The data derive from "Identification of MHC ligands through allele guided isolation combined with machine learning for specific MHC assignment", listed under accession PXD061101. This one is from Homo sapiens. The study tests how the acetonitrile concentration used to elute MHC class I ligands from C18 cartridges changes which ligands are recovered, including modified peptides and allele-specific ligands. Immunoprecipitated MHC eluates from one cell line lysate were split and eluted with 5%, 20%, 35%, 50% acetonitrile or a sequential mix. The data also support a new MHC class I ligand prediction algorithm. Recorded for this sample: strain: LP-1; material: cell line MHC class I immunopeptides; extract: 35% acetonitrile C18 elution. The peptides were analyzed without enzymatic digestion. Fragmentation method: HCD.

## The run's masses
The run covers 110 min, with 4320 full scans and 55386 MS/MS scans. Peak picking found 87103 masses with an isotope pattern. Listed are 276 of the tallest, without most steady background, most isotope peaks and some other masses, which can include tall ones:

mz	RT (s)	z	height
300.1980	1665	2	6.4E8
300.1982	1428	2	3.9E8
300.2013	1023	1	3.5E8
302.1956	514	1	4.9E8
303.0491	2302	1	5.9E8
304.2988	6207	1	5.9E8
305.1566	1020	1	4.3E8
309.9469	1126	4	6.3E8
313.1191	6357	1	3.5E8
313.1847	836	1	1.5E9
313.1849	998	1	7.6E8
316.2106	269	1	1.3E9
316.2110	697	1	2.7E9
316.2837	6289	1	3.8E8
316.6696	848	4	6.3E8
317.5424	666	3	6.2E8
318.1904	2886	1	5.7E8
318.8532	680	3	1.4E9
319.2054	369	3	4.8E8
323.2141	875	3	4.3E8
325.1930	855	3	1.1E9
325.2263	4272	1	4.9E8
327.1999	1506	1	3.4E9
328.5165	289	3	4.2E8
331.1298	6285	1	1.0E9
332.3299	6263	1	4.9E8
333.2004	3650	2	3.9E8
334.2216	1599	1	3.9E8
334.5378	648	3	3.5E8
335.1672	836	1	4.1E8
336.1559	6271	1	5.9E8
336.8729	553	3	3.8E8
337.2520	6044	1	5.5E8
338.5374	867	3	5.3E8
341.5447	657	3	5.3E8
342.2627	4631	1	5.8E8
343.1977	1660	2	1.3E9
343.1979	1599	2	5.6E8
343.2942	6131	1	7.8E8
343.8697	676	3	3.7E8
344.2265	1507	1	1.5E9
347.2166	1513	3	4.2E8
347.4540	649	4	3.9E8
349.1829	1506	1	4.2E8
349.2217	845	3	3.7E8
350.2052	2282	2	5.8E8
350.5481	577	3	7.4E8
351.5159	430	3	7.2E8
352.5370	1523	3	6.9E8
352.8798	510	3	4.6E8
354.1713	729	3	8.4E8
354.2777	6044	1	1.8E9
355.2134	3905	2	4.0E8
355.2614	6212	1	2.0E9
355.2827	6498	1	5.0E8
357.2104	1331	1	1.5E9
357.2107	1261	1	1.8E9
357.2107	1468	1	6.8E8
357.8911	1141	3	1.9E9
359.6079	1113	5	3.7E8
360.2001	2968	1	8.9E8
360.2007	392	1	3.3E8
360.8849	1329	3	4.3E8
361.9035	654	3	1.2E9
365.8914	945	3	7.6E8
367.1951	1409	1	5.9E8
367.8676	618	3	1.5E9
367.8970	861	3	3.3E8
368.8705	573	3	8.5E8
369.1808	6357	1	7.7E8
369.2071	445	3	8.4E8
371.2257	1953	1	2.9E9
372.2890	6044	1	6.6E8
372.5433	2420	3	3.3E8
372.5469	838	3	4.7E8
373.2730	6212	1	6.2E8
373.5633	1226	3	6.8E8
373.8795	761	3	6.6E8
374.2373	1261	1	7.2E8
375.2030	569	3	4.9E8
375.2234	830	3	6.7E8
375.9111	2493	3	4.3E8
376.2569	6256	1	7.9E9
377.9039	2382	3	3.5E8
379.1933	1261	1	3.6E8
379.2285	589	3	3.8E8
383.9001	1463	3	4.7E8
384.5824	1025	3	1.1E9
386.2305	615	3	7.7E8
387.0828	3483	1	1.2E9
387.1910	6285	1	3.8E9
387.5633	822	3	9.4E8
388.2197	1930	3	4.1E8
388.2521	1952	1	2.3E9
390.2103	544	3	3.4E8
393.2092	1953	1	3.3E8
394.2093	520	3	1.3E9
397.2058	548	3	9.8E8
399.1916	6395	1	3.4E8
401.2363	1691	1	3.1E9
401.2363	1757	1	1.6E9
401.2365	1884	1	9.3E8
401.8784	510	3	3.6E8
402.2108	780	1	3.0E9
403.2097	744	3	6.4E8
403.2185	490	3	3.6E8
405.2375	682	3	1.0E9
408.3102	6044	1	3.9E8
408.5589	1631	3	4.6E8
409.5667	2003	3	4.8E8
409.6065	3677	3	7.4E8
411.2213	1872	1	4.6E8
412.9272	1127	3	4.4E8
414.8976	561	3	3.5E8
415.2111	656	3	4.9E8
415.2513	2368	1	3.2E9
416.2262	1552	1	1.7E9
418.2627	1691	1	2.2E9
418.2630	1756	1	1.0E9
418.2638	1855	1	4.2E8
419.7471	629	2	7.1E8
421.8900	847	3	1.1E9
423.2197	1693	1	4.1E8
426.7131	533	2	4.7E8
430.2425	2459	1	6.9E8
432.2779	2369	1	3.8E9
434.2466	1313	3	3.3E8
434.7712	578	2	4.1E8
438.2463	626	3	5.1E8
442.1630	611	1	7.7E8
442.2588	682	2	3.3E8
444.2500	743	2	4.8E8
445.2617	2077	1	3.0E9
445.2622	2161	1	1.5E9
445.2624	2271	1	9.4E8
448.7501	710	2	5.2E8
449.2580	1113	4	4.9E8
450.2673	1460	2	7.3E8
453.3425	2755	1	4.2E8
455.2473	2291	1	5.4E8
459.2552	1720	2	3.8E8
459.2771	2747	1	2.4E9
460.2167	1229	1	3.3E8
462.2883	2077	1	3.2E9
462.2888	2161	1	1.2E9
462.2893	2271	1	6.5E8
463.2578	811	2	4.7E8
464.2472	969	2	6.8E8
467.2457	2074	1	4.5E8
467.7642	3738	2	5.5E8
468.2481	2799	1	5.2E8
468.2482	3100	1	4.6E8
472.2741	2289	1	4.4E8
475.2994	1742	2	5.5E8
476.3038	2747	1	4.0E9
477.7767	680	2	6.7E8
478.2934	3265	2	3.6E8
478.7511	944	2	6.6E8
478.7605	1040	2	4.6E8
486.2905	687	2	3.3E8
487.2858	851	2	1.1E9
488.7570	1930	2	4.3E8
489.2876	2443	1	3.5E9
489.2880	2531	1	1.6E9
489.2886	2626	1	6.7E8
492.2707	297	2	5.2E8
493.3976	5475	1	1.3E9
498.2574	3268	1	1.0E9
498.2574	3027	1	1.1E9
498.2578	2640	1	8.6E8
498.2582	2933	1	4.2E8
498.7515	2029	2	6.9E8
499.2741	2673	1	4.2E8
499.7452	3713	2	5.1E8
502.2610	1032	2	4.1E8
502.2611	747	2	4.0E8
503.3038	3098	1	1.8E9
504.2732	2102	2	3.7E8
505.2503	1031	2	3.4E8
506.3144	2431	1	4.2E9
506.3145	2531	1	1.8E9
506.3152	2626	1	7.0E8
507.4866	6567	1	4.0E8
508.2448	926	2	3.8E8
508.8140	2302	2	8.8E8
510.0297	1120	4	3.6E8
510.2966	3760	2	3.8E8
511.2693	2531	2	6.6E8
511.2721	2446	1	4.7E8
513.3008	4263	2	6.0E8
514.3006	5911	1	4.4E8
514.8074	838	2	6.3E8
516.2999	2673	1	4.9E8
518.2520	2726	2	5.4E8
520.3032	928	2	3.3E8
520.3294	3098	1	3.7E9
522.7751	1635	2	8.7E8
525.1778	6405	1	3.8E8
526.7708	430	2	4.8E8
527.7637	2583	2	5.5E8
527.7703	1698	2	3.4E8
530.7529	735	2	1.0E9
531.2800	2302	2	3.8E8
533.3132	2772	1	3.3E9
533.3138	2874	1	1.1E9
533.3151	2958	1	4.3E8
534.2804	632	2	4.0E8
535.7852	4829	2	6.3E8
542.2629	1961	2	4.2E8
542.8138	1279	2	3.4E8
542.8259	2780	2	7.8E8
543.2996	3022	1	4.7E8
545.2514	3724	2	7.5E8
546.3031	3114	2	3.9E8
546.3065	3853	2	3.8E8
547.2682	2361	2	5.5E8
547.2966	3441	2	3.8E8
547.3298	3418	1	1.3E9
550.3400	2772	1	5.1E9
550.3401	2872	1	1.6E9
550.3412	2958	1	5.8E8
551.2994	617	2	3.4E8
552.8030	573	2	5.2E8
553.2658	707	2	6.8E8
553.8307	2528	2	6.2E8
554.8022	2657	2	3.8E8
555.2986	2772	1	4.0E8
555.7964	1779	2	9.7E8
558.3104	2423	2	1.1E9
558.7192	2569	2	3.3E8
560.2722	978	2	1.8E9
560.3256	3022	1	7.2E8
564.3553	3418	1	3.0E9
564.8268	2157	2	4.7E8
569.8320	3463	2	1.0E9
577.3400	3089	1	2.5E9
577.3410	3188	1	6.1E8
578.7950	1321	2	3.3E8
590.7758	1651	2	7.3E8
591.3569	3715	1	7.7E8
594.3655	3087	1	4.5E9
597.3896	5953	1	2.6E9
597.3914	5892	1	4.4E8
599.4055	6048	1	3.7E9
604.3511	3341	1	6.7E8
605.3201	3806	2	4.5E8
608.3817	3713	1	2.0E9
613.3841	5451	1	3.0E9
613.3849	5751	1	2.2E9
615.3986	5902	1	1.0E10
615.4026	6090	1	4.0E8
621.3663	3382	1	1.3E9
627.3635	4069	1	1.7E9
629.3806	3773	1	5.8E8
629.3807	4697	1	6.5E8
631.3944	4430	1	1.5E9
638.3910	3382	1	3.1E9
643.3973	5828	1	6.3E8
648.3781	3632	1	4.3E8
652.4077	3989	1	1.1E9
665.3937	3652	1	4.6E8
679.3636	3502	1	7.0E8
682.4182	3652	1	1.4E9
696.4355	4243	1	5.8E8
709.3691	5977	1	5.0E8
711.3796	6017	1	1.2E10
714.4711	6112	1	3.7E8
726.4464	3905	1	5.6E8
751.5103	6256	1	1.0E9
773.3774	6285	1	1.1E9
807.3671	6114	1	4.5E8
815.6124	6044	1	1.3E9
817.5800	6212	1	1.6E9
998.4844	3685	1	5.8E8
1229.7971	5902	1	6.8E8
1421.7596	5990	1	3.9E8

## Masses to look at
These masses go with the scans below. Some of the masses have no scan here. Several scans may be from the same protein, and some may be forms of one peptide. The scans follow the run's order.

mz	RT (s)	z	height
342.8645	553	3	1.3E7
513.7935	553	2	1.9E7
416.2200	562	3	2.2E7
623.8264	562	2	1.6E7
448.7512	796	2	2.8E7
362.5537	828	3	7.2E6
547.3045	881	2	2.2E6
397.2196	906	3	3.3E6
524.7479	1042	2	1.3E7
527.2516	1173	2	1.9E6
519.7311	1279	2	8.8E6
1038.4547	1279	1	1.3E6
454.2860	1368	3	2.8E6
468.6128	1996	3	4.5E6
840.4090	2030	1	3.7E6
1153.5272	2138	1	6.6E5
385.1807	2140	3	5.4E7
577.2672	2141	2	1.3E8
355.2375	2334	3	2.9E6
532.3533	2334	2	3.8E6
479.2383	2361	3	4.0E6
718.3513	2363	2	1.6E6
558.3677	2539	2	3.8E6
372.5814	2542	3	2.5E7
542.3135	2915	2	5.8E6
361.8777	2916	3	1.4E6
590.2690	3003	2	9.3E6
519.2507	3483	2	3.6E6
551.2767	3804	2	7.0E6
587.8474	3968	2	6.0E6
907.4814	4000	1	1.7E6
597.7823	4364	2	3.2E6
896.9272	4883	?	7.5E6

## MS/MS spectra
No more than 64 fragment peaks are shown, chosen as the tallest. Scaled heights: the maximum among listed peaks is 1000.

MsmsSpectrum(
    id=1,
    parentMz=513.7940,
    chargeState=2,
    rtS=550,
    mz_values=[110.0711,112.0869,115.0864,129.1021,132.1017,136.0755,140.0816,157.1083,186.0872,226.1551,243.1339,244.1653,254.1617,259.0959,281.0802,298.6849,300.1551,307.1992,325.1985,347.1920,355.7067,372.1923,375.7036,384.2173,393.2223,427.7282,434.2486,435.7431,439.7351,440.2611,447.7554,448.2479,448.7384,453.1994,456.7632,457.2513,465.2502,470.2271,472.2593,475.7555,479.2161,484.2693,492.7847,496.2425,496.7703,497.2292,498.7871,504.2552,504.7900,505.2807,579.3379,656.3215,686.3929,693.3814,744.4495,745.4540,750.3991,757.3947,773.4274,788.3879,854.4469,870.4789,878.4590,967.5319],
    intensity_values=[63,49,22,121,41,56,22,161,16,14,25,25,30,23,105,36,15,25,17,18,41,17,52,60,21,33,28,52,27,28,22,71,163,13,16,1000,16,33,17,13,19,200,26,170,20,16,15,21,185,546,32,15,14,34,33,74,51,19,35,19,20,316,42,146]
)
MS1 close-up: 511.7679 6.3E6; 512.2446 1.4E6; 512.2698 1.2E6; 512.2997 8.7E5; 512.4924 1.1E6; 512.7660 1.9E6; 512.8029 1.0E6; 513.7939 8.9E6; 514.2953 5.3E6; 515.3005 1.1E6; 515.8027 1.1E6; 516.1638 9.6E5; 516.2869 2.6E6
Sequences that fit: {"RPSVRNGQL": "near certain, 99%"}
Identified fragments: 132.10 y1, 686.39 y6, 773.43 y7, 870.48 y8, 435.74 y8(2+), 254.16 b2, 440.26 b4, 298.68 b5(2+), 355.71 b6(2+), 384.22 b7(2+), 448.25 b8(2+), 243.13 y2-NH3, 300.16 y3-NH3, 579.34 b5-NH3, 693.38 b6-NH3, 347.19 b6-NH3(2+), 750.40 b7-NH3, 375.70 b7-NH3(2+), 878.46 b8-NH3, 439.74 b8-NH3(2+), 504.79 parent-H2O(2+), 505.28 parent-NH3(2+), 457.25 internal SVRN, 112.09 immonium R-NH3

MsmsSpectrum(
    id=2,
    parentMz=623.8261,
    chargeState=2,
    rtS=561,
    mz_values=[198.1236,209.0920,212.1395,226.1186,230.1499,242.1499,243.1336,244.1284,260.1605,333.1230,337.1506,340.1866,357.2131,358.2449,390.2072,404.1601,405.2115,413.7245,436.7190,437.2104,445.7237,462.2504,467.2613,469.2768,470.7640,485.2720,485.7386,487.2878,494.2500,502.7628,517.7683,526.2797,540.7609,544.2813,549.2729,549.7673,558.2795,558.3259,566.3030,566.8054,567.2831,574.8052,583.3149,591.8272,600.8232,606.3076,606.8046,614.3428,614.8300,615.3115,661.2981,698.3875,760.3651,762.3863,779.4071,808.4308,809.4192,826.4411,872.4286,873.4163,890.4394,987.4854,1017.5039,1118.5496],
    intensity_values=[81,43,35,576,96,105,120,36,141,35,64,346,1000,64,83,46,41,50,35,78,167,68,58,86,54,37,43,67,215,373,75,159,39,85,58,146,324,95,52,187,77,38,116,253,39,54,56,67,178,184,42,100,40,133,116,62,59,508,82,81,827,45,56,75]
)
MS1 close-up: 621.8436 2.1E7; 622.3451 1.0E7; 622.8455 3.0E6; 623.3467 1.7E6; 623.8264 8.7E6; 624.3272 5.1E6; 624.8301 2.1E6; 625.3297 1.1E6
Sequences that fit: {"KTKEAGM[Oxidation]QPQL": "near certain, 99%"}
Identified fragments: 260.16 y2, 357.21 y3, 485.27 y4, 760.37 y7, 1017.50 y9, 1118.55 y10, 230.15 b2, 358.24 b3, 487.29 b4, 558.33 b5, 762.39 b7, 890.44 b8, 445.72 b8(2+), 987.49 b9, 494.25 b9(2+), 558.28 b10(2+), 242.15 y2-H2O, 243.13 y2-NH3, 340.19 y3-NH3, 467.26 y4-H2O, 212.14 b2-H2O, 469.28 b4-H2O, 698.39 b7-CH4SO, 826.44 b8-CH4SO, 872.43 b8-H2O, 873.42 b8-NH3, 436.72 b8-H2O(2+), 437.21 b8-NH3(2+), 485.74 b9-NH3(2+), 549.27 b10-H2O(2+), 549.77 b10-NH3(2+), 591.83 parent-CH4SO(2+), 615.31 parent-NH3(2+), 198.12 internal QP-CO, 226.12 internal QP, 333.12 internal GM[Oxidation]Q, 404.16 internal AGM[Oxidation]Q

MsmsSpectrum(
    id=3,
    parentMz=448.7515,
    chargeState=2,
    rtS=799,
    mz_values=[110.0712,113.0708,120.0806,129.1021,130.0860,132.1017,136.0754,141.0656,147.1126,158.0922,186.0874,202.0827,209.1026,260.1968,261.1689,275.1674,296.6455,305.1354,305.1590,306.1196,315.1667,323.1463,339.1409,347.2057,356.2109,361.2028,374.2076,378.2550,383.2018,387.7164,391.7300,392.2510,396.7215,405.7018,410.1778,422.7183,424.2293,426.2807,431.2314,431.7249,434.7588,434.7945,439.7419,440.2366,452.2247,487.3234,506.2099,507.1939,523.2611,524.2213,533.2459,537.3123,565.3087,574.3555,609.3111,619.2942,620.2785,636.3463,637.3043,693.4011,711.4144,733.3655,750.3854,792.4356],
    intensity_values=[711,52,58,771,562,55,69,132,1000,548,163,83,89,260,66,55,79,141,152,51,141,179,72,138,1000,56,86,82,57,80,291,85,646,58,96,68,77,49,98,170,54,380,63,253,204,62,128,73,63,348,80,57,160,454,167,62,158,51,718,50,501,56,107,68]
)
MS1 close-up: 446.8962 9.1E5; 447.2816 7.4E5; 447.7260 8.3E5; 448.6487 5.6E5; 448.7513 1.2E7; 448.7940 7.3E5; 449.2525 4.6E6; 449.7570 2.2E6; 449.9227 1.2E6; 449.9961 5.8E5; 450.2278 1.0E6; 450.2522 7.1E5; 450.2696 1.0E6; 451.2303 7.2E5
Sequences that fit: {"NAHSNILK": "near certain, 99%"}
Identified fragments: 147.11 y1, 260.20 y2, 487.32 y4, 574.36 y5, 711.41 y6, 356.21 y6(2+), 391.73 y7(2+), 186.09 b2, 323.15 b3, 410.18 b4, 524.22 b5, 637.30 b6, 750.39 b7, 129.10 y1-H2O, 130.09 y1-NH3, 693.40 y6-H2O, 347.21 y6-H2O(2+), 305.14 b3-H2O, 306.12 b3-NH3, 506.21 b5-H2O, 507.19 b5-NH3, 619.29 b6-H2O, 620.28 b6-NH3, 733.37 b7-NH3, 158.09 a2, 609.31 a6, 439.74 parent-H2O(2+), 440.24 parent-NH3(2+), 202.08 internal SN, 209.10 internal AH, 315.17 internal SNI, 339.14 internal HSN, 452.22 internal HSNI, 110.07 immonium H

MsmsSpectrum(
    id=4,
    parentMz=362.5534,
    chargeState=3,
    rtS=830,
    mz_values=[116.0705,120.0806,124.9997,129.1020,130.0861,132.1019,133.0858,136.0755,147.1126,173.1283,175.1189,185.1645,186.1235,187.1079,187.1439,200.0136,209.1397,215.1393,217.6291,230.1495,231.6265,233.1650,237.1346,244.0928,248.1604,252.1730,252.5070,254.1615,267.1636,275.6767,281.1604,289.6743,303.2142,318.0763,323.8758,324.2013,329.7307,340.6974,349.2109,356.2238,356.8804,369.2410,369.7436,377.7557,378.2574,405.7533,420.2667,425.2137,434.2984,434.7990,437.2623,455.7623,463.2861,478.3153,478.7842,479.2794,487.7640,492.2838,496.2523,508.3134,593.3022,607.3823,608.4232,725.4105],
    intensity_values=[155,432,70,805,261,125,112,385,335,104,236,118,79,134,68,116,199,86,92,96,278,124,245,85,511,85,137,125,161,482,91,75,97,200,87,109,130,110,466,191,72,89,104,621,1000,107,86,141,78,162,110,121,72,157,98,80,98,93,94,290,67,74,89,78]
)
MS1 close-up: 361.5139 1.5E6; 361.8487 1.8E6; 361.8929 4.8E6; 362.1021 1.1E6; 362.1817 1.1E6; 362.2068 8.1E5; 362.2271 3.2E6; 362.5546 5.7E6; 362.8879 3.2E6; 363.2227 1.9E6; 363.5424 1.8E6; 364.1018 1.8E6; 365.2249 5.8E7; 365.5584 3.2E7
Sequences that fit: {"HVKNVFITK": "near certain, 99%"}
Identified fragments: 147.11 y1, 248.16 y2, 508.31 y4, 607.38 y5, 237.13 b2, 289.67 b5(2+), 725.41 b6, 129.10 y1-H2O, 130.09 y1-NH3, 230.15 y2-H2O, 116.07 y2-NH3(2+), 231.63 b4-NH3(2+), 281.16 b5-NH3(2+), 209.14 a2, 356.88 parent-NH3(3+), 120.08 immonium F

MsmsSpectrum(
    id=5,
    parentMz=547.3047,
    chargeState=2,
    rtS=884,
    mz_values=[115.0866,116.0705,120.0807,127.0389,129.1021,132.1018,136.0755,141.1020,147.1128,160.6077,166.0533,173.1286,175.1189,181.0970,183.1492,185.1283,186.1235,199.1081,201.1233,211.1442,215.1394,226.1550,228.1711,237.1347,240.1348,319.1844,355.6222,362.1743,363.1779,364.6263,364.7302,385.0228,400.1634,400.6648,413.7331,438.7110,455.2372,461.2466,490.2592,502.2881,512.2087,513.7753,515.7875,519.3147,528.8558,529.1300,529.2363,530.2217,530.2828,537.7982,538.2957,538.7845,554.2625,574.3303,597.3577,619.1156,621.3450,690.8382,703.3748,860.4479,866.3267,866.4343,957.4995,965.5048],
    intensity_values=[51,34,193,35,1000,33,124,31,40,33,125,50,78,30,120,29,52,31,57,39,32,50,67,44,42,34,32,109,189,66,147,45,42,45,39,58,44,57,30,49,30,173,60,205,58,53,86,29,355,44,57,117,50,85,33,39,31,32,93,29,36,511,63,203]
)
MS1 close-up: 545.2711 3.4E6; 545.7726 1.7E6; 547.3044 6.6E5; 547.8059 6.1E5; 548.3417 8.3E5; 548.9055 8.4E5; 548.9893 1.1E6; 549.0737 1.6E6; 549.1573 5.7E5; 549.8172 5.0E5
Sequences that fit: {"KVYELQASR": "near certain, 99%"}
Identified fragments: 175.12 y1, 461.25 y4, 574.33 y5, 703.37 y6, 866.43 y7, 965.50 y8, 228.17 b2, 211.14 b2-NH3, 538.30 parent-H2O(2+), 538.78 parent-NH3(2+), 136.08 immonium Y

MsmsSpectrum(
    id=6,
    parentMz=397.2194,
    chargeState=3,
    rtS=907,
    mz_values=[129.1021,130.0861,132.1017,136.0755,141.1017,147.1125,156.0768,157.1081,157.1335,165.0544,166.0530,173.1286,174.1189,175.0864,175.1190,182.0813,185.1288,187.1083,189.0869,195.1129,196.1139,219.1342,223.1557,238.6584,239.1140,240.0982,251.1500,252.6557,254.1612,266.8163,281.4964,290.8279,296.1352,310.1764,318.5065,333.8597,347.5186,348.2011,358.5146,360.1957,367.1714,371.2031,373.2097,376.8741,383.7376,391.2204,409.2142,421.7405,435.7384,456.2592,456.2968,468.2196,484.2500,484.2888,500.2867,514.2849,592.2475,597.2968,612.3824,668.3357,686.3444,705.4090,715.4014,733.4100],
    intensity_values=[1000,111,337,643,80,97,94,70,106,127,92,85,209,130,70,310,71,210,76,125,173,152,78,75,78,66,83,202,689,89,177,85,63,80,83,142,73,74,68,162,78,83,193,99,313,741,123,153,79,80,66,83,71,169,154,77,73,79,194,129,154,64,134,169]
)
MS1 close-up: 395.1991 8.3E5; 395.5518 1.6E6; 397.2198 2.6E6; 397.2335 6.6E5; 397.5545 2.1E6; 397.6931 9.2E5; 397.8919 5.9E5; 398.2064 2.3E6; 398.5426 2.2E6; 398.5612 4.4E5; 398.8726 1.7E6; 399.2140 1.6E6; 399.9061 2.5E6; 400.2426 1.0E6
Sequences that fit: {"RPHLAGTHTSL": "near certain, 99%"}
Identified fragments: 132.10 y1, 219.13 y2, 686.34 y7, 254.16 b2, 391.22 b3, 196.11 b3(2+), 252.66 b4(2+), 733.41 b7, 435.74 b8(2+), 597.30 y6-H2O, 668.34 y7-H2O, 373.21 b3-H2O, 187.11 b3-H2O(2+), 715.40 b7-H2O, 296.14 internal GTH, 348.20 internal PHL, 367.17 internal AGTH

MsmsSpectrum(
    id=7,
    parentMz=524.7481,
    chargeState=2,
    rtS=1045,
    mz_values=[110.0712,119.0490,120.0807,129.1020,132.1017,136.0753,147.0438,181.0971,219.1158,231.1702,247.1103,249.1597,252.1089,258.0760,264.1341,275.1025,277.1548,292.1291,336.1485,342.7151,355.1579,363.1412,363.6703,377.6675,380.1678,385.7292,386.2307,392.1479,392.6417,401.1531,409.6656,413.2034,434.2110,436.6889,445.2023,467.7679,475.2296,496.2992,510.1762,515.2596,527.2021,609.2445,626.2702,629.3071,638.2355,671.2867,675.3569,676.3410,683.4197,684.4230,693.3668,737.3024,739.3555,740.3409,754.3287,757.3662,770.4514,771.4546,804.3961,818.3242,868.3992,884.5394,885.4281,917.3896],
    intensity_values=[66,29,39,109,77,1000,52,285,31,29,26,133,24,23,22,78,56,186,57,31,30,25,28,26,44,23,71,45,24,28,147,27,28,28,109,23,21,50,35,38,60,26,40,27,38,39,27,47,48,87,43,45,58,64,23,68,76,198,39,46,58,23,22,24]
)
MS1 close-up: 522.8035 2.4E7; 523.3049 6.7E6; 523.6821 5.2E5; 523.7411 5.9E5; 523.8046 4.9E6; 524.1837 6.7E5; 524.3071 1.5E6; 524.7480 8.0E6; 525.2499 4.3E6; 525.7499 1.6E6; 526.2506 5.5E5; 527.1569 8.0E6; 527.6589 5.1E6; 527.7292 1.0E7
Sequences that fit: {"YQQNHM[Oxidation]VL": "near certain, 99%"}
Identified fragments: 132.10 y1, 231.17 y2, 515.26 y4, 629.31 y5, 757.37 y6, 885.43 y7, 292.13 b2, 671.29 b5, 336.15 b5(2+), 818.32 b6, 409.67 b6(2+), 917.39 b7, 693.37 y6-CH4SO, 740.34 y6-NH3, 868.40 y7-NH3, 275.10 b2-NH3, 754.33 b6-CH4SO, 401.15 b6-NH3(2+), 264.13 a2, 219.12 internal M[Oxidation]V-CO, 247.11 internal M[Oxidation]V, 252.11 internal NH, 380.17 internal QNH, 527.20 internal QNHM[Oxidation], 110.07 immonium H, 136.08 immonium Y

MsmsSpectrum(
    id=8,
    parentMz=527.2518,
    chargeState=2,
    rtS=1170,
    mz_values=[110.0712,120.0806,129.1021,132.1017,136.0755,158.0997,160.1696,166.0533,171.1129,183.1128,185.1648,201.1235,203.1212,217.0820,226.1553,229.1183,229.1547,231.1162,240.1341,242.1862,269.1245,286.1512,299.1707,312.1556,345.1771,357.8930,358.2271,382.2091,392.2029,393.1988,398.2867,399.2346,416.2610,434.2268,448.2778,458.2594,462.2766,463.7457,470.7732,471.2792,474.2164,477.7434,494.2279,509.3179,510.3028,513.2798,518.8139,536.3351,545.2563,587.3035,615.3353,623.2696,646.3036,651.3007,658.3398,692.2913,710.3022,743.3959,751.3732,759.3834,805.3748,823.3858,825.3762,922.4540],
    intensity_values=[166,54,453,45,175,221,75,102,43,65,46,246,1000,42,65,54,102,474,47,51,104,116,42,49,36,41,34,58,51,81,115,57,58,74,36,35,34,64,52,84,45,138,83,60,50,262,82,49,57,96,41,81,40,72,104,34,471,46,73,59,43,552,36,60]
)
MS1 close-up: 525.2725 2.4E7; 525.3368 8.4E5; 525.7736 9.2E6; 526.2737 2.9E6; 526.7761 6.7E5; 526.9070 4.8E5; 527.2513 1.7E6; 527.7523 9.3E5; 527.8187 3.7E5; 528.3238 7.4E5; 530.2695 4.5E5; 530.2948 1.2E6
Sequences that fit: {"MVISEKEAM[Oxidation]": "near certain, 99%"}
Identified fragments: 166.05 y1, 494.23 y4, 623.27 y5, 710.30 y6, 823.39 y7, 922.45 y8, 231.12 b2, 646.30 y6-CH4SO, 692.29 y6-H2O, 759.38 y7-CH4SO, 805.37 y7-H2O, 203.12 a2, 345.18 internal SEK, 458.26 internal ISEK, 474.22 internal SEKE

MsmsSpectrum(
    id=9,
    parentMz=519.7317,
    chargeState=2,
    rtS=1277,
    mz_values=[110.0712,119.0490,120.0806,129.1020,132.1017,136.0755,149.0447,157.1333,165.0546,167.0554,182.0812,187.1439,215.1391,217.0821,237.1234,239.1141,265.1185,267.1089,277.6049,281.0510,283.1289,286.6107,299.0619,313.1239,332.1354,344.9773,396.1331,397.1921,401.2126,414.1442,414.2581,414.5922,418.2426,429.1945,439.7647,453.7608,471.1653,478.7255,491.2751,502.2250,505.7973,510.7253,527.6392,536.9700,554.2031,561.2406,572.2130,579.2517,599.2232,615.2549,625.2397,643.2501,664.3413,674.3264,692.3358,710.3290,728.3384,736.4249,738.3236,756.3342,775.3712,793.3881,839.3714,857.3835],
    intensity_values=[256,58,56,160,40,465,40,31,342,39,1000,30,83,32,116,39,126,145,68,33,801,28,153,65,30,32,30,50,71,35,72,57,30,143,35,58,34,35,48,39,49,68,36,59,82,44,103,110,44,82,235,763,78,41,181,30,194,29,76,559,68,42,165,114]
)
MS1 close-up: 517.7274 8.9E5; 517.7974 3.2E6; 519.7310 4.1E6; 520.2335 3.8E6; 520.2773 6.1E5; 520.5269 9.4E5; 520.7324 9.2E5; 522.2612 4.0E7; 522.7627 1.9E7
Sequences that fit: {"HEM[Oxidation]GTAITY": "near certain, 99%"}
Identified fragments: 182.08 y1, 283.13 y2, 267.11 b2, 414.14 b3, 471.17 b4, 572.21 b5, 286.61 b5(2+), 643.25 b6, 756.33 b7, 857.38 b8, 429.19 b8(2+), 265.12 y2-H2O, 396.13 b3-H2O, 554.20 b5-H2O, 277.60 b5-H2O(2+), 579.25 b6-CH4SO, 625.24 b6-H2O, 313.12 b6-H2O(2+), 692.34 b7-CH4SO, 738.32 b7-H2O, 793.39 b8-CH4SO, 839.37 b8-H2O, 239.11 a2, 615.25 a6, 728.34 a7, 510.73 parent-H2O(2+), 187.14 internal IT-CO, 215.14 internal IT, 110.07 immonium H, 136.08 immonium Y

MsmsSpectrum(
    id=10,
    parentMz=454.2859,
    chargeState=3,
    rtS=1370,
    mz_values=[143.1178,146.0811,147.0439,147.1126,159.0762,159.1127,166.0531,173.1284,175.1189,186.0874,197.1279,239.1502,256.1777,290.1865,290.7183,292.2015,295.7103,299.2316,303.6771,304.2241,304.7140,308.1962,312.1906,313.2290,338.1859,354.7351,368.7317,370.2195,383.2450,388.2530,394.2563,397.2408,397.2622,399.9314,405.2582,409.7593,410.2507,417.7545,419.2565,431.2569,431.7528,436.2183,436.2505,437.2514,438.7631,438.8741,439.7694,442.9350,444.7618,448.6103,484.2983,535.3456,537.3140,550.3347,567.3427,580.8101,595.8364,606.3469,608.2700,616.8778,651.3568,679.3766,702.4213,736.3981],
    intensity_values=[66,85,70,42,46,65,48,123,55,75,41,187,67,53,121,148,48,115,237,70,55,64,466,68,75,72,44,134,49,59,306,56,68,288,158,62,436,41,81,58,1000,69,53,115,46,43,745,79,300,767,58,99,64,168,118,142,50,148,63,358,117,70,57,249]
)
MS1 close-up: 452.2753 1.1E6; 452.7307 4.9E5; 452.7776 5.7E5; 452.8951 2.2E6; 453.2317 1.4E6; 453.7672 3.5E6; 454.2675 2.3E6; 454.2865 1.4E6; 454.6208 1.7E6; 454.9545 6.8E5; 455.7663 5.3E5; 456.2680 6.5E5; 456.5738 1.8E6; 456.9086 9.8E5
Sequences that fit: {"KVRKIGELVRY": "near certain, 99%"}
Identified fragments: 338.19 y2, 437.25 y3, 550.33 y4, 679.38 y5, 736.40 y6, 567.34 y9(2+), 616.88 y10(2+), 313.23 b5(2+), 304.22 b5-H2O(2+), 304.71 b5-NH3(2+), 448.61 parent-NH3(3+)

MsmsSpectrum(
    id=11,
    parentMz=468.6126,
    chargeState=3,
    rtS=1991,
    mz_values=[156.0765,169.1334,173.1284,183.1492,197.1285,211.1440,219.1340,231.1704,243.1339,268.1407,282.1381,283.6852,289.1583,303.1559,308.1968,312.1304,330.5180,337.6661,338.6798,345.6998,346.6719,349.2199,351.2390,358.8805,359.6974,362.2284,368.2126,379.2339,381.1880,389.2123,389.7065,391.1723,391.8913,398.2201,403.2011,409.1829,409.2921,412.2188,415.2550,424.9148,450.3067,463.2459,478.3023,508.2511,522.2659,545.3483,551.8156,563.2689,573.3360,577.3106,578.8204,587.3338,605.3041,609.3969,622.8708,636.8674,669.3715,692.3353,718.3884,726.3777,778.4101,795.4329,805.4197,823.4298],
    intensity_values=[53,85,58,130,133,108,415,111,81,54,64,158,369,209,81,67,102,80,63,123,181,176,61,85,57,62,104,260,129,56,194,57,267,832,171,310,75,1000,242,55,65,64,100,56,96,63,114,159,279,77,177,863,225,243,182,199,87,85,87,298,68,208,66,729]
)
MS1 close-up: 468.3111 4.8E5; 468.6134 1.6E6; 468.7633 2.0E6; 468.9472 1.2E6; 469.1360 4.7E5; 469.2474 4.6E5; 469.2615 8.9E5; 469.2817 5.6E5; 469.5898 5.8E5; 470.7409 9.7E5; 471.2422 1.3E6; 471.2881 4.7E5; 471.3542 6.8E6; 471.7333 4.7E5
Sequences that fit: {"RPRRNDPPLAVL": "very likely, 90%"}
Identified fragments: 231.17 y2, 609.40 y6, 283.69 b4(2+), 795.43 b6, 398.22 b6(2+), 551.82 b9(2+), 587.33 b10(2+), 636.87 b11(2+), 778.41 b6-NH3, 389.21 b6-H2O(2+), 389.71 b6-NH3(2+), 578.82 b10-NH3(2+), 308.20 internal PPL, 379.23 internal PPLA, 478.30 internal PPLAV

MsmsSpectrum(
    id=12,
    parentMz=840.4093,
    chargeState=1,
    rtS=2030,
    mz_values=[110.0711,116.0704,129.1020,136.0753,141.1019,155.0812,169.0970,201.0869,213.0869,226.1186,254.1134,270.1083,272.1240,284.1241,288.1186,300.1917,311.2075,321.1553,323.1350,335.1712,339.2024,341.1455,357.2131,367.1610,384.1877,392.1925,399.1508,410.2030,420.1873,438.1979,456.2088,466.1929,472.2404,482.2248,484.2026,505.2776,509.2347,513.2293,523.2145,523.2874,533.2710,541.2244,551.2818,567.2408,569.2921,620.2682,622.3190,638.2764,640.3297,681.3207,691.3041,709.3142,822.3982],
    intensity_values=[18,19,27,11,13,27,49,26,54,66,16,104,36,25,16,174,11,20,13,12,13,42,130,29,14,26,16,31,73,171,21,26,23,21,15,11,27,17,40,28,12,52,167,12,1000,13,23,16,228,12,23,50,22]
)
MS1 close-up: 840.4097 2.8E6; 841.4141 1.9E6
Sequences that fit: {"EAAPDGPAL": "near certain, 99%"}
Identified fragments: 300.19 y3, 357.21 y4, 472.24 y5, 569.29 y6, 640.33 y7, 201.09 b2, 272.12 b3, 484.20 b5, 541.22 b6, 638.28 b7, 709.31 b8, 339.20 y4-H2O, 551.28 y6-H2O, 622.32 y7-H2O, 466.19 b5-H2O, 523.21 b6-H2O, 620.27 b7-H2O, 691.30 b8-H2O, 456.21 a5, 513.23 a6, 681.32 a8, 822.40 parent-H2O, 141.10 internal AP-CO, 155.08 internal GP, 169.10 internal AP, 213.09 internal PD, 226.12 internal GPA, 270.11 internal PDG, 284.12 internal APD, 341.15 internal APDG, 367.16 internal PDGP, 438.20 internal PDGPA

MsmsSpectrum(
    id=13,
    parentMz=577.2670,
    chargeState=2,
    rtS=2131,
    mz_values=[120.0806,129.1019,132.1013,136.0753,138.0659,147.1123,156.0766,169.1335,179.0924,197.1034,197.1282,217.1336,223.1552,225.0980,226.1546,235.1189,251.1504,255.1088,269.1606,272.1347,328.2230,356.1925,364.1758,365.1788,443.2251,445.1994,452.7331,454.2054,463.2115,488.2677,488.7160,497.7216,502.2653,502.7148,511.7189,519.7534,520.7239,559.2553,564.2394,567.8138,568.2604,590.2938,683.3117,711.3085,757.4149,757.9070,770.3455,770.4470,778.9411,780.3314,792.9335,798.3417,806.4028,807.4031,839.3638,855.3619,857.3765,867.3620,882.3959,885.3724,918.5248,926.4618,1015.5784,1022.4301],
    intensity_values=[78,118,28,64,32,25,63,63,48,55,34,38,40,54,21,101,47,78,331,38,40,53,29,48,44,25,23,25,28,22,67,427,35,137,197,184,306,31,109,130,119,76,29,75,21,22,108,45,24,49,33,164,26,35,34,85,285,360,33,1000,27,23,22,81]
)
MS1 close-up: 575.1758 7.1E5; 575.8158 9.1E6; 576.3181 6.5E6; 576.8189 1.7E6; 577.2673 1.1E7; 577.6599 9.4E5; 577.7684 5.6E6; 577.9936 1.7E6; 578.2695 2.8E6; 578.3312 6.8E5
Sequences that fit: {"DRYEFSSHI": "near certain, 99%"}
Identified fragments: 132.10 y1, 269.16 y2, 356.19 y3, 443.23 y4, 590.29 y5, 882.40 y7, 519.75 y8(2+), 272.13 b2, 564.24 b4, 711.31 b5, 798.34 b6, 885.37 b7, 1022.43 b8, 511.72 b8(2+), 251.15 y2-H2O, 255.11 b2-NH3, 780.33 b6-H2O, 867.36 b7-H2O, 502.71 b8-H2O(2+), 683.31 a5, 770.35 a6, 857.38 a7, 568.26 parent-H2O(2+), 197.10 internal SH-CO, 225.10 internal SH, 120.08 immonium F, 136.08 immonium Y

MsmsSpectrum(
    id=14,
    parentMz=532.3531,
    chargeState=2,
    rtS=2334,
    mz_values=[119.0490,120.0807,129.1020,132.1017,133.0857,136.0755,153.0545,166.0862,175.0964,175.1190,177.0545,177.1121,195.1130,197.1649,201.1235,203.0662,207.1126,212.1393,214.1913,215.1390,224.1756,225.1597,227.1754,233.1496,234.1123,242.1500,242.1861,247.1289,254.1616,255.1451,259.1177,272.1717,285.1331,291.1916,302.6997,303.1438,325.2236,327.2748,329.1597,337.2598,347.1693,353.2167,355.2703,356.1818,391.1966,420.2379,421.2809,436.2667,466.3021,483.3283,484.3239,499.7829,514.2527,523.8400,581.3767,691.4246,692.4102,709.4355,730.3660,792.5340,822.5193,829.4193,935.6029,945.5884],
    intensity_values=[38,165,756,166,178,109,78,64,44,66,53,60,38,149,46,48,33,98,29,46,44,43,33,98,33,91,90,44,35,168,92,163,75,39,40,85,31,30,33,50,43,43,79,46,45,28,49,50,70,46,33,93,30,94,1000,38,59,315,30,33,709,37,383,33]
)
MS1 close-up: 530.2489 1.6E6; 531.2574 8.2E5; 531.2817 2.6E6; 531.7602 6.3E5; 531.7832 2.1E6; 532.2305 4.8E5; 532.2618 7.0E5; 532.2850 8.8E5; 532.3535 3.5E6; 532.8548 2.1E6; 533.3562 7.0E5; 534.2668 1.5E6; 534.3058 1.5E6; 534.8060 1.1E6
Sequences that fit: {"KLLQPLVPR": "near certain, 99%"}
Identified fragments: 175.12 y1, 272.17 y2, 484.32 y4, 581.38 y5, 291.19 y5(2+), 709.44 y6, 822.52 y7, 935.60 y8, 242.19 b2, 355.27 b3, 483.33 b4, 792.53 b7, 254.16 y2-H2O, 255.15 y2-NH3, 692.41 y6-NH3, 224.18 b2-H2O, 225.16 b2-NH3, 337.26 b3-H2O, 466.30 b4-NH3, 214.19 a2, 327.27 a3, 523.84 parent-NH3(2+), 227.18 internal LL, 242.15 internal LQ

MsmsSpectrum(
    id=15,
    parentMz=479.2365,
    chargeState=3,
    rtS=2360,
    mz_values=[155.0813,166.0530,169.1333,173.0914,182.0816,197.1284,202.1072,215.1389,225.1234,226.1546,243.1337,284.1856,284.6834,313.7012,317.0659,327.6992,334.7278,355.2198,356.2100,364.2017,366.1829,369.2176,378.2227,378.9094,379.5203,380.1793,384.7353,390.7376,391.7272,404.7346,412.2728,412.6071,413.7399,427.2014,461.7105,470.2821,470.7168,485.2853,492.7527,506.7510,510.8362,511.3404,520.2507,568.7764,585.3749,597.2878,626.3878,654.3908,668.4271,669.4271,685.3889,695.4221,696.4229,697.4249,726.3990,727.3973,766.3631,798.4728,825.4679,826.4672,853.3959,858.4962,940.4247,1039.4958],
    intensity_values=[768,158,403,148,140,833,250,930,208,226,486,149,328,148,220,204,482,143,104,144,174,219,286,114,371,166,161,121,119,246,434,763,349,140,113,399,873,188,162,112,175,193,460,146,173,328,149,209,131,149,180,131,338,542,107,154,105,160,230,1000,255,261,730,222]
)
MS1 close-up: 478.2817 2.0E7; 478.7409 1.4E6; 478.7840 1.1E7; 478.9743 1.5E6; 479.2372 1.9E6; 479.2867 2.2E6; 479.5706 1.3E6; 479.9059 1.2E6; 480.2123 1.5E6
Sequences that fit: {"EIGPVSSSRFGHY": "near certain, 99%"}
Identified fragments: 182.08 y1, 766.36 y6, 853.40 y7, 427.20 y7(2+), 940.42 y8, 470.72 y8(2+), 1039.50 y9, 520.25 y9(2+), 568.78 y10(2+), 379.52 y10(3+), 597.29 y11(2+), 243.13 b2, 461.71 y8-H2O(2+), 225.12 b2-H2O, 215.14 a2

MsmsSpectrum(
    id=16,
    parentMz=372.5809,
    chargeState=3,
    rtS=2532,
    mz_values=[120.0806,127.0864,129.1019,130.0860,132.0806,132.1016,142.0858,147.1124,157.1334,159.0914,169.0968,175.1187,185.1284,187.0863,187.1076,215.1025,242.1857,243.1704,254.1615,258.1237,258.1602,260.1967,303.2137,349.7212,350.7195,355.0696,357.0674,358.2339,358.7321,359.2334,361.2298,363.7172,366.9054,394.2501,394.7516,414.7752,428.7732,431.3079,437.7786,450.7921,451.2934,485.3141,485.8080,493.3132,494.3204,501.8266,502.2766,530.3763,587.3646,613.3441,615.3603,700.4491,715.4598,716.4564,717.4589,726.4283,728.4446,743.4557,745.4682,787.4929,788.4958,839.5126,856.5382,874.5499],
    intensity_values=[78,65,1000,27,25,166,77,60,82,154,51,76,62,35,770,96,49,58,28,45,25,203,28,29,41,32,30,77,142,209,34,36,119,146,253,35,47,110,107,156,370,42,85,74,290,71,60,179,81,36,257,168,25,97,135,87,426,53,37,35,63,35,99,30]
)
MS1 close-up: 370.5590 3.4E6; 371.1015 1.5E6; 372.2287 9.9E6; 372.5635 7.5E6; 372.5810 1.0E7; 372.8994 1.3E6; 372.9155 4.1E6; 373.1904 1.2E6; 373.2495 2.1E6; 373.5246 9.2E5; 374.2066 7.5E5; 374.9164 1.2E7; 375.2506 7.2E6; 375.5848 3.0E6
Sequences that fit: {"KIMEIKLIK": "very likely, 90%"}
Identified fragments: 147.11 y1, 260.20 y2, 874.55 y7, 437.78 y7(2+), 494.32 y8(2+), 242.19 b2, 502.28 b4, 615.36 b5, 743.46 b6, 856.54 b7, 428.77 b7(2+), 485.31 b8(2+), 129.10 y1-H2O, 130.09 y1-NH3, 243.17 y2-NH3, 485.81 y8-NH3(2+), 726.43 b6-NH3, 363.72 b6-NH3(2+), 839.51 b7-NH3, 587.36 a5, 715.46 a6, 366.91 parent-NH3(3+)

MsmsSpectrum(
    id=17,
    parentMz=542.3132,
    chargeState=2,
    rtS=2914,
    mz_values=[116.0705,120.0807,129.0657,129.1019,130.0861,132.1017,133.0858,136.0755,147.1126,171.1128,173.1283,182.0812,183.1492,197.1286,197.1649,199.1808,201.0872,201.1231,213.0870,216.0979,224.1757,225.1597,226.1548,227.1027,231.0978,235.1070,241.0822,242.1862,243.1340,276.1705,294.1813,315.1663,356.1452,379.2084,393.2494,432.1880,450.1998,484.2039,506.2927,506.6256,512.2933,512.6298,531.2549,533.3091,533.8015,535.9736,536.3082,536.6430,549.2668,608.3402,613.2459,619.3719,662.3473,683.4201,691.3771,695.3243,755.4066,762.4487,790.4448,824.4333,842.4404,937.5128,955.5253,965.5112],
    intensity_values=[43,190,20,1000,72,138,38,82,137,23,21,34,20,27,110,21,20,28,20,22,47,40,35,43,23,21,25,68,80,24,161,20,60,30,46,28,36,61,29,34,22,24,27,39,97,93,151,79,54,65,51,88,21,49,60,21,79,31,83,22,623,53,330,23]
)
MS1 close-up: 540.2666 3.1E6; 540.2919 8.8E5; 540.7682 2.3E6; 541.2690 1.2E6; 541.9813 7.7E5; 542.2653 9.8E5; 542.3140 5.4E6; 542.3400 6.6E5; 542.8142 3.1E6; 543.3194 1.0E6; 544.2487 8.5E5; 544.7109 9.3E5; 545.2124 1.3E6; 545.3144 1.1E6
Sequences that fit: {"KLSFSQVFK": "near certain, 99%"}
Identified fragments: 147.11 y1, 294.18 y2, 393.25 y3, 608.34 y5, 755.41 y6, 842.44 y7, 955.53 y8, 242.19 b2, 691.38 b6, 790.44 b7, 937.51 b8, 129.10 y1-H2O, 130.09 y1-NH3, 276.17 y2-H2O, 824.43 y7-H2O, 224.18 b2-H2O, 225.16 b2-NH3, 762.45 a7, 533.31 parent-H2O(2+), 533.80 parent-NH3(2+), 173.13 internal LS-CO, 201.12 internal LS, 216.10 internal SQ, 235.11 internal SF, 315.17 internal SQV, 450.20 internal SFSQ, 120.08 immonium F

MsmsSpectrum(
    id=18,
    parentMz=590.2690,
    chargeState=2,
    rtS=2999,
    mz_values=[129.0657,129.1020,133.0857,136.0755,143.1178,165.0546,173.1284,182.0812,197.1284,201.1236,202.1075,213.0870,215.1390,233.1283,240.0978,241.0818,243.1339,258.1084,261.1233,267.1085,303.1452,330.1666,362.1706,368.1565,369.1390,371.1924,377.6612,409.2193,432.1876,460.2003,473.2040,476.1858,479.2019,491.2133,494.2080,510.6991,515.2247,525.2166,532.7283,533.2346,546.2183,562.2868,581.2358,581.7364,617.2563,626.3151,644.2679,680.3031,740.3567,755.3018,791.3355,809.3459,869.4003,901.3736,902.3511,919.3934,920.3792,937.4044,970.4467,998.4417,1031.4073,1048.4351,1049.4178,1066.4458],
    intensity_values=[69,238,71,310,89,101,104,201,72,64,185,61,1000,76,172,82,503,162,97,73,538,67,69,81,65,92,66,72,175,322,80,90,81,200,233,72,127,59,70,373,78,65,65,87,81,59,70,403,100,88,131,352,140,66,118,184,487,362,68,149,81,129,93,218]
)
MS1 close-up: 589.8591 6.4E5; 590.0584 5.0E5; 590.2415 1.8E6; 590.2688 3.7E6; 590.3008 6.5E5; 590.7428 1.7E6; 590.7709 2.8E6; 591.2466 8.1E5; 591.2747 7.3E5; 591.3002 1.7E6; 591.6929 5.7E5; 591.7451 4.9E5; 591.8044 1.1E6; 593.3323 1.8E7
Sequences that fit: {"LEQEFTEHF": "near certain, 99%"}
Identified fragments: 303.15 y2, 432.19 y3, 533.23 y4, 680.30 y5, 809.35 y6, 937.40 y7, 1066.45 y8, 243.13 b2, 371.19 b3, 515.22 y4-H2O, 791.34 y6-H2O, 919.39 y7-H2O, 920.38 y7-NH3, 460.20 y7-H2O(2+), 1048.44 y8-H2O, 1049.42 y8-NH3, 525.22 y8-NH3(2+), 215.14 a2, 240.10 internal EQ-H2O, 258.11 internal EQ, 267.11 internal EH, 368.16 internal TEH

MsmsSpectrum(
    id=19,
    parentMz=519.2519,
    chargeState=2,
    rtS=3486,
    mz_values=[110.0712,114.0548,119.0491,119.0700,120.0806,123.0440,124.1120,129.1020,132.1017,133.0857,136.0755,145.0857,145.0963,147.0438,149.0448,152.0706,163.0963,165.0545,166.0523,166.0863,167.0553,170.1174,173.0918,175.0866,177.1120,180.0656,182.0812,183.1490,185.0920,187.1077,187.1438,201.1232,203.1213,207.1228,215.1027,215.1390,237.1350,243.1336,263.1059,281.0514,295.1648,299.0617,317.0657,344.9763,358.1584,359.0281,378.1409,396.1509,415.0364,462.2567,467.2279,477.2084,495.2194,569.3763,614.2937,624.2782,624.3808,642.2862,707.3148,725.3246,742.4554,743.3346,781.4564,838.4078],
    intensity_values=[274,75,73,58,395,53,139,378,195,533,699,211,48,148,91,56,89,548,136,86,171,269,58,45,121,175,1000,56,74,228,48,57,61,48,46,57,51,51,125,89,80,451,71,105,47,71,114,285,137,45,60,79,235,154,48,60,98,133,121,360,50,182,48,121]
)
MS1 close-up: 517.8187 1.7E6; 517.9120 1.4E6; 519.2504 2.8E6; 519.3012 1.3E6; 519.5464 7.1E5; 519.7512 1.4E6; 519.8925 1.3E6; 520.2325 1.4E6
Sequences that fit: {"EEHVFTLY": "near certain, 99%"}
Identified fragments: 182.08 y1, 295.16 y2, 396.15 b3, 495.22 b4, 642.29 b5, 743.33 b6, 378.14 b3-H2O, 477.21 b4-H2O, 624.28 b5-H2O, 725.32 b6-H2O, 838.41 b7-H2O, 467.23 a4, 614.29 a5, 110.07 immonium H, 120.08 immonium F, 136.08 immonium Y

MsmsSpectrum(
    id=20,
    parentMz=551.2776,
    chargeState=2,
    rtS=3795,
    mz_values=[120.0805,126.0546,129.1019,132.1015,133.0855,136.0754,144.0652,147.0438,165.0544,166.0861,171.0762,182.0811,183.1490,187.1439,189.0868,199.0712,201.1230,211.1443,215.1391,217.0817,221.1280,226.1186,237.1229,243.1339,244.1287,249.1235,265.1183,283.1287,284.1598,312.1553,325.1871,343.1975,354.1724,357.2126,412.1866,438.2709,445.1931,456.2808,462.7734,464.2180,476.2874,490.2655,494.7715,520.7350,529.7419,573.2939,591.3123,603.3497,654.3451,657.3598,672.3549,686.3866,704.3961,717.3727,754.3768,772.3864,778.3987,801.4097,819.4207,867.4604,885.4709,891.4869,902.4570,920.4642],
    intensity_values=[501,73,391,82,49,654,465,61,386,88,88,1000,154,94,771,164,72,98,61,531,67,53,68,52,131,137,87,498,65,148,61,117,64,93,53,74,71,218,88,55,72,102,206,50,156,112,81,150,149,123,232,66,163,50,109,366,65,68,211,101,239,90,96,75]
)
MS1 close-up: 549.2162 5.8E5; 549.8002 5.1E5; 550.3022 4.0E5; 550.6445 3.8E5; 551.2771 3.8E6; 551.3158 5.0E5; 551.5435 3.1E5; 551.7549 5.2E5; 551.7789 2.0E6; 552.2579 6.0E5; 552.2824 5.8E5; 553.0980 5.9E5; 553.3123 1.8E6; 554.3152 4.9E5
Sequences that fit: {"DTLDKVFTY": "near certain, 99%"}
Identified fragments: 182.08 y1, 283.13 y2, 657.36 y5, 772.39 y6, 885.47 y7, 217.08 b2, 445.19 b4, 672.35 b6, 819.42 b7, 920.46 b8, 265.12 y2-H2O, 412.19 y3-H2O, 754.38 y6-H2O, 867.46 y7-H2O, 199.07 b2-H2O, 312.16 b3-H2O, 654.35 b6-H2O, 801.41 b7-H2O, 902.46 b8-H2O, 189.09 a2, 187.14 internal TL-CO, 215.14 internal TL, 221.13 internal FT-CO, 244.13 internal DK, 249.12 internal FT, 343.20 internal DKV, 357.21 internal LDK, 456.28 internal LDKV, 476.29 internal KVFT, 490.27 internal DKVF, 120.08 immonium F, 136.08 immonium Y

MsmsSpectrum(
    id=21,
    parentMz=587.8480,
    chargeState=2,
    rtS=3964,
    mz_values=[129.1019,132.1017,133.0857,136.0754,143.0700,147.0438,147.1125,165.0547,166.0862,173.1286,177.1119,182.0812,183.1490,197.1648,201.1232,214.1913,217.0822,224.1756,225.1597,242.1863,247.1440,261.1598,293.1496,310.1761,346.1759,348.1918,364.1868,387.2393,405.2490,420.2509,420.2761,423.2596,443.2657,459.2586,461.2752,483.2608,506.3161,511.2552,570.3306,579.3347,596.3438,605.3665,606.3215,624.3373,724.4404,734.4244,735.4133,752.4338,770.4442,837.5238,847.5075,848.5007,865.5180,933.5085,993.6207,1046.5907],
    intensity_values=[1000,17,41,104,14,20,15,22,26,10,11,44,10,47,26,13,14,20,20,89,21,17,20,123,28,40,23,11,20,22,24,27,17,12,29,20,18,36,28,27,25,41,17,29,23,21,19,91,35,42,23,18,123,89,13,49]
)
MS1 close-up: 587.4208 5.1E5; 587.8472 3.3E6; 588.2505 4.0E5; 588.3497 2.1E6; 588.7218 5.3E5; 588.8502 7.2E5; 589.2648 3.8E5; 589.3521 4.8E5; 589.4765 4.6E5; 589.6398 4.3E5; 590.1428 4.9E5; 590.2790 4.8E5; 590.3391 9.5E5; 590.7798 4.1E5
Sequences that fit: {"KLYSLFLKY": "near certain, 99%"}
Identified fragments: 182.08 y1, 310.18 y2, 423.26 y3, 570.33 y4, 770.44 y6, 933.51 y7, 1046.59 y8, 242.19 b2, 405.25 b3, 605.37 b5, 752.43 b6, 865.52 b7, 993.62 b8, 293.15 y2-NH3, 224.18 b2-H2O, 225.16 b2-NH3, 387.24 b3-H2O, 734.42 b6-H2O, 735.41 b6-NH3, 847.51 b7-H2O, 214.19 a2, 724.44 a6, 837.52 a7, 579.33 parent-NH3(2+), 346.18 internal LYS-H2O, 348.19 internal SLF, 364.19 internal LYS, 461.28 internal SLFL, 511.26 internal YSLF, 136.08 immonium Y

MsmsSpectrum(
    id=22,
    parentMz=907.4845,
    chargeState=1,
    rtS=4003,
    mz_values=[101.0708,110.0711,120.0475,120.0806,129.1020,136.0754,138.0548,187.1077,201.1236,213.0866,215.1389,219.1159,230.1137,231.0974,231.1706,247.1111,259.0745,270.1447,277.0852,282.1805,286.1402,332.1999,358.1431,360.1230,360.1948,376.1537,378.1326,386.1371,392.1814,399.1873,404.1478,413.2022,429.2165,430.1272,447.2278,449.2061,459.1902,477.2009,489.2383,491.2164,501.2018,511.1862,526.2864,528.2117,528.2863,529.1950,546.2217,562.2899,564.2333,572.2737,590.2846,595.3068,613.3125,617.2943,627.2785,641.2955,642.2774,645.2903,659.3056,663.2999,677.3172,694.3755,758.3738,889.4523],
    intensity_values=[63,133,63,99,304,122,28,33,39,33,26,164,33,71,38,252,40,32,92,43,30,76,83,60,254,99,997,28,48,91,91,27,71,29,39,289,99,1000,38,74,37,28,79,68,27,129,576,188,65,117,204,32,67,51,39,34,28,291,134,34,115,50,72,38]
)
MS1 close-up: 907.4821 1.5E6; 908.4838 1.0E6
Sequences that fit: {"TEM[Oxidation]VISVL": "near certain, 99%"}
Identified fragments: 231.17 y2, 231.10 b2, 378.13 b3, 477.20 b4, 590.28 b5, 677.32 b6, 413.20 b4-CH4SO, 459.19 b4-H2O, 526.29 b5-CH4SO, 572.27 b5-H2O, 659.31 b6-H2O, 758.37 b7-H2O, 449.21 a4, 562.29 a5, 358.14 internal EM[Oxidation]V-H2O, 360.19 internal M[Oxidation]VI, 376.15 internal EM[Oxidation]V, 447.23 internal M[Oxidation]VIS, 489.24 internal EM[Oxidation]VI

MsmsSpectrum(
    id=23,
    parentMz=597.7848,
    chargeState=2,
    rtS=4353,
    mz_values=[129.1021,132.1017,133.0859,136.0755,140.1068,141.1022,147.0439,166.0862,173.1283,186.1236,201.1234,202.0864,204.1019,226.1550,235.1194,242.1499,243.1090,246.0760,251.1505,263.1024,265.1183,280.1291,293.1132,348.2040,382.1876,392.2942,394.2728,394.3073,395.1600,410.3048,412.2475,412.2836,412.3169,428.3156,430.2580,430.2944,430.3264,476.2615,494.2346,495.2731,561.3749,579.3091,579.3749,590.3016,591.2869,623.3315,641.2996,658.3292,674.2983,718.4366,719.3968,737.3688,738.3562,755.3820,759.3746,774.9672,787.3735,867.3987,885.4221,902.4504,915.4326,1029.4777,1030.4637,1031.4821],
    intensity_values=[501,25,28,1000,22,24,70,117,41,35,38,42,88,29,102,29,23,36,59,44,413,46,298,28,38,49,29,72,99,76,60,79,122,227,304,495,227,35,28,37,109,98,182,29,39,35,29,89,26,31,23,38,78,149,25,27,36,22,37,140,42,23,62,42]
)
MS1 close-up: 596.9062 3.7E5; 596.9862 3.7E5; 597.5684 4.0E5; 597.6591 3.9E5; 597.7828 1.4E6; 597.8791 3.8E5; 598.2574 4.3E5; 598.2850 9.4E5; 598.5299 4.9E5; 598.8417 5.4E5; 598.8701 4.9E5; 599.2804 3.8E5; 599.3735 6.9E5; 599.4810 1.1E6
Sequences that fit: {"YEFPHLQNF": "near certain, 99%"}
Identified fragments: 166.09 y1, 280.13 y2, 658.33 y5, 755.38 y6, 902.45 y7, 293.11 b2, 674.30 b5, 787.37 b6, 915.43 b7, 1029.48 b8, 263.10 y2-NH3, 641.30 y5-NH3, 738.36 y6-NH3, 885.42 y7-NH3, 265.12 a2, 348.20 internal PHL, 382.19 internal FPH, 476.26 internal PHLQ, 495.27 internal FPHL, 590.30 internal PHLQN, 136.08 immonium Y

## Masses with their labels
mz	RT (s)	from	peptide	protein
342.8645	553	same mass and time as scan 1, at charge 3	RPSVRNGQL	ELP4
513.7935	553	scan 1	RPSVRNGQL	ELP4
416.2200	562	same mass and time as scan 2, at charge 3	KTKEAGM[Oxidation]QPQL	HYOU1
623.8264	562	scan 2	KTKEAGM[Oxidation]QPQL	HYOU1
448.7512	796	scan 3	NAHSNILK	IMMT
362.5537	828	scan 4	HVKNVFITK	ENPP4
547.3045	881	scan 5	KVYELQASR	EIF3L
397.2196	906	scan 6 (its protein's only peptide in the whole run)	RPHLAGTHTSL	FANCM (rests on one peptide)
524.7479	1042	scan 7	YQQNHM[Oxidation]VL	IKZF3
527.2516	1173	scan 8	MVISEKEAM[Oxidation]	KDM3A
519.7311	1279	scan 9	HEM[Oxidation]GTAITY	ATP8B2
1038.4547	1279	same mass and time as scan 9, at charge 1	HEM[Oxidation]GTAITY	ATP8B2
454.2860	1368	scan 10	KVRKIGELVRY	ADAR
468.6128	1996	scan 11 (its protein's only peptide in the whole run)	RPRRNDPPLAVL	CLCN3 (rests on one peptide)
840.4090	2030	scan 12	EAAPDGPAL	DDX51
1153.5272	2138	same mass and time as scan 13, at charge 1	DRYEFSSHI	IKZF3 (or a close relative)
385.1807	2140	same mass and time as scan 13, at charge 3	DRYEFSSHI	IKZF3 (or a close relative)
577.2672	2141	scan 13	DRYEFSSHI	IKZF3 (or a close relative)
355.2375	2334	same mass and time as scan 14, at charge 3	KLLQPLVPR	DDX51
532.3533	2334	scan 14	KLLQPLVPR	DDX51
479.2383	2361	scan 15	EIGPVSSSRFGHY	ELP4
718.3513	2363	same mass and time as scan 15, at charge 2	EIGPVSSSRFGHY	ELP4
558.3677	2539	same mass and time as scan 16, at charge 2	KIMEIKLIK	DLG1
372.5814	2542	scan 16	KIMEIKLIK	DLG1
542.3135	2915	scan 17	KLSFSQVFK	ANAPC5
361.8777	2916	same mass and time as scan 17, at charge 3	KLSFSQVFK	ANAPC5
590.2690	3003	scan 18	LEQEFTEHF	DLG1
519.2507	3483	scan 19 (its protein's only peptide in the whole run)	EEHVFTLY	TCEANC (rests on one peptide)
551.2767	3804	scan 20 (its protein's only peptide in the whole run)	DTLDKVFTY	ACSL3 (rests on one peptide)
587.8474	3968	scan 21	KLYSLFLKY	SUCLA2
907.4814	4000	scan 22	TEM[Oxidation]VISVL	ANAPC5
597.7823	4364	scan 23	YEFPHLQNF	ENPP4
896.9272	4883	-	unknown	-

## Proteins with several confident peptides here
- Scans 1 and 15: 2 peptides of Elongator complex protein 4 (ELP4, Q96EB1). These scans cover residues 53-61 and 171-183 of its 424 residues.
- Scans 4 and 23: 2 peptides of Bis(5'-adenosyl)-triphosphatase ENPP4 (ENPP4, Q9Y6X5). These scans cover residues 44-52 and 61-69 of its 453 residues.
- Scans 7 and 13: 2 peptides of Zinc finger protein Aiolos (IKZF3, Q9UKT9). These scans cover residues 401-408 and 491-499 of its 509 residues. 1 of the peptides could also come from a close relative.
- Scans 12 and 14: 2 peptides of ATP-dependent RNA helicase DDX51 (DDX51, Q8N8A6). These scans cover residues 142-150 and 637-645 of its 666 residues.
- Scans 16 and 18: 2 peptides of Disks large homolog 1 (DLG1, Q12959). These scans cover residues 316-324 and 860-868 of its 904 residues.
- Scans 17 and 22: 2 peptides of Anaphase-promoting complex subunit 5 (ANAPC5, Q9UJX4). These scans cover residues 145-153 and 577-584 of its 755 residues.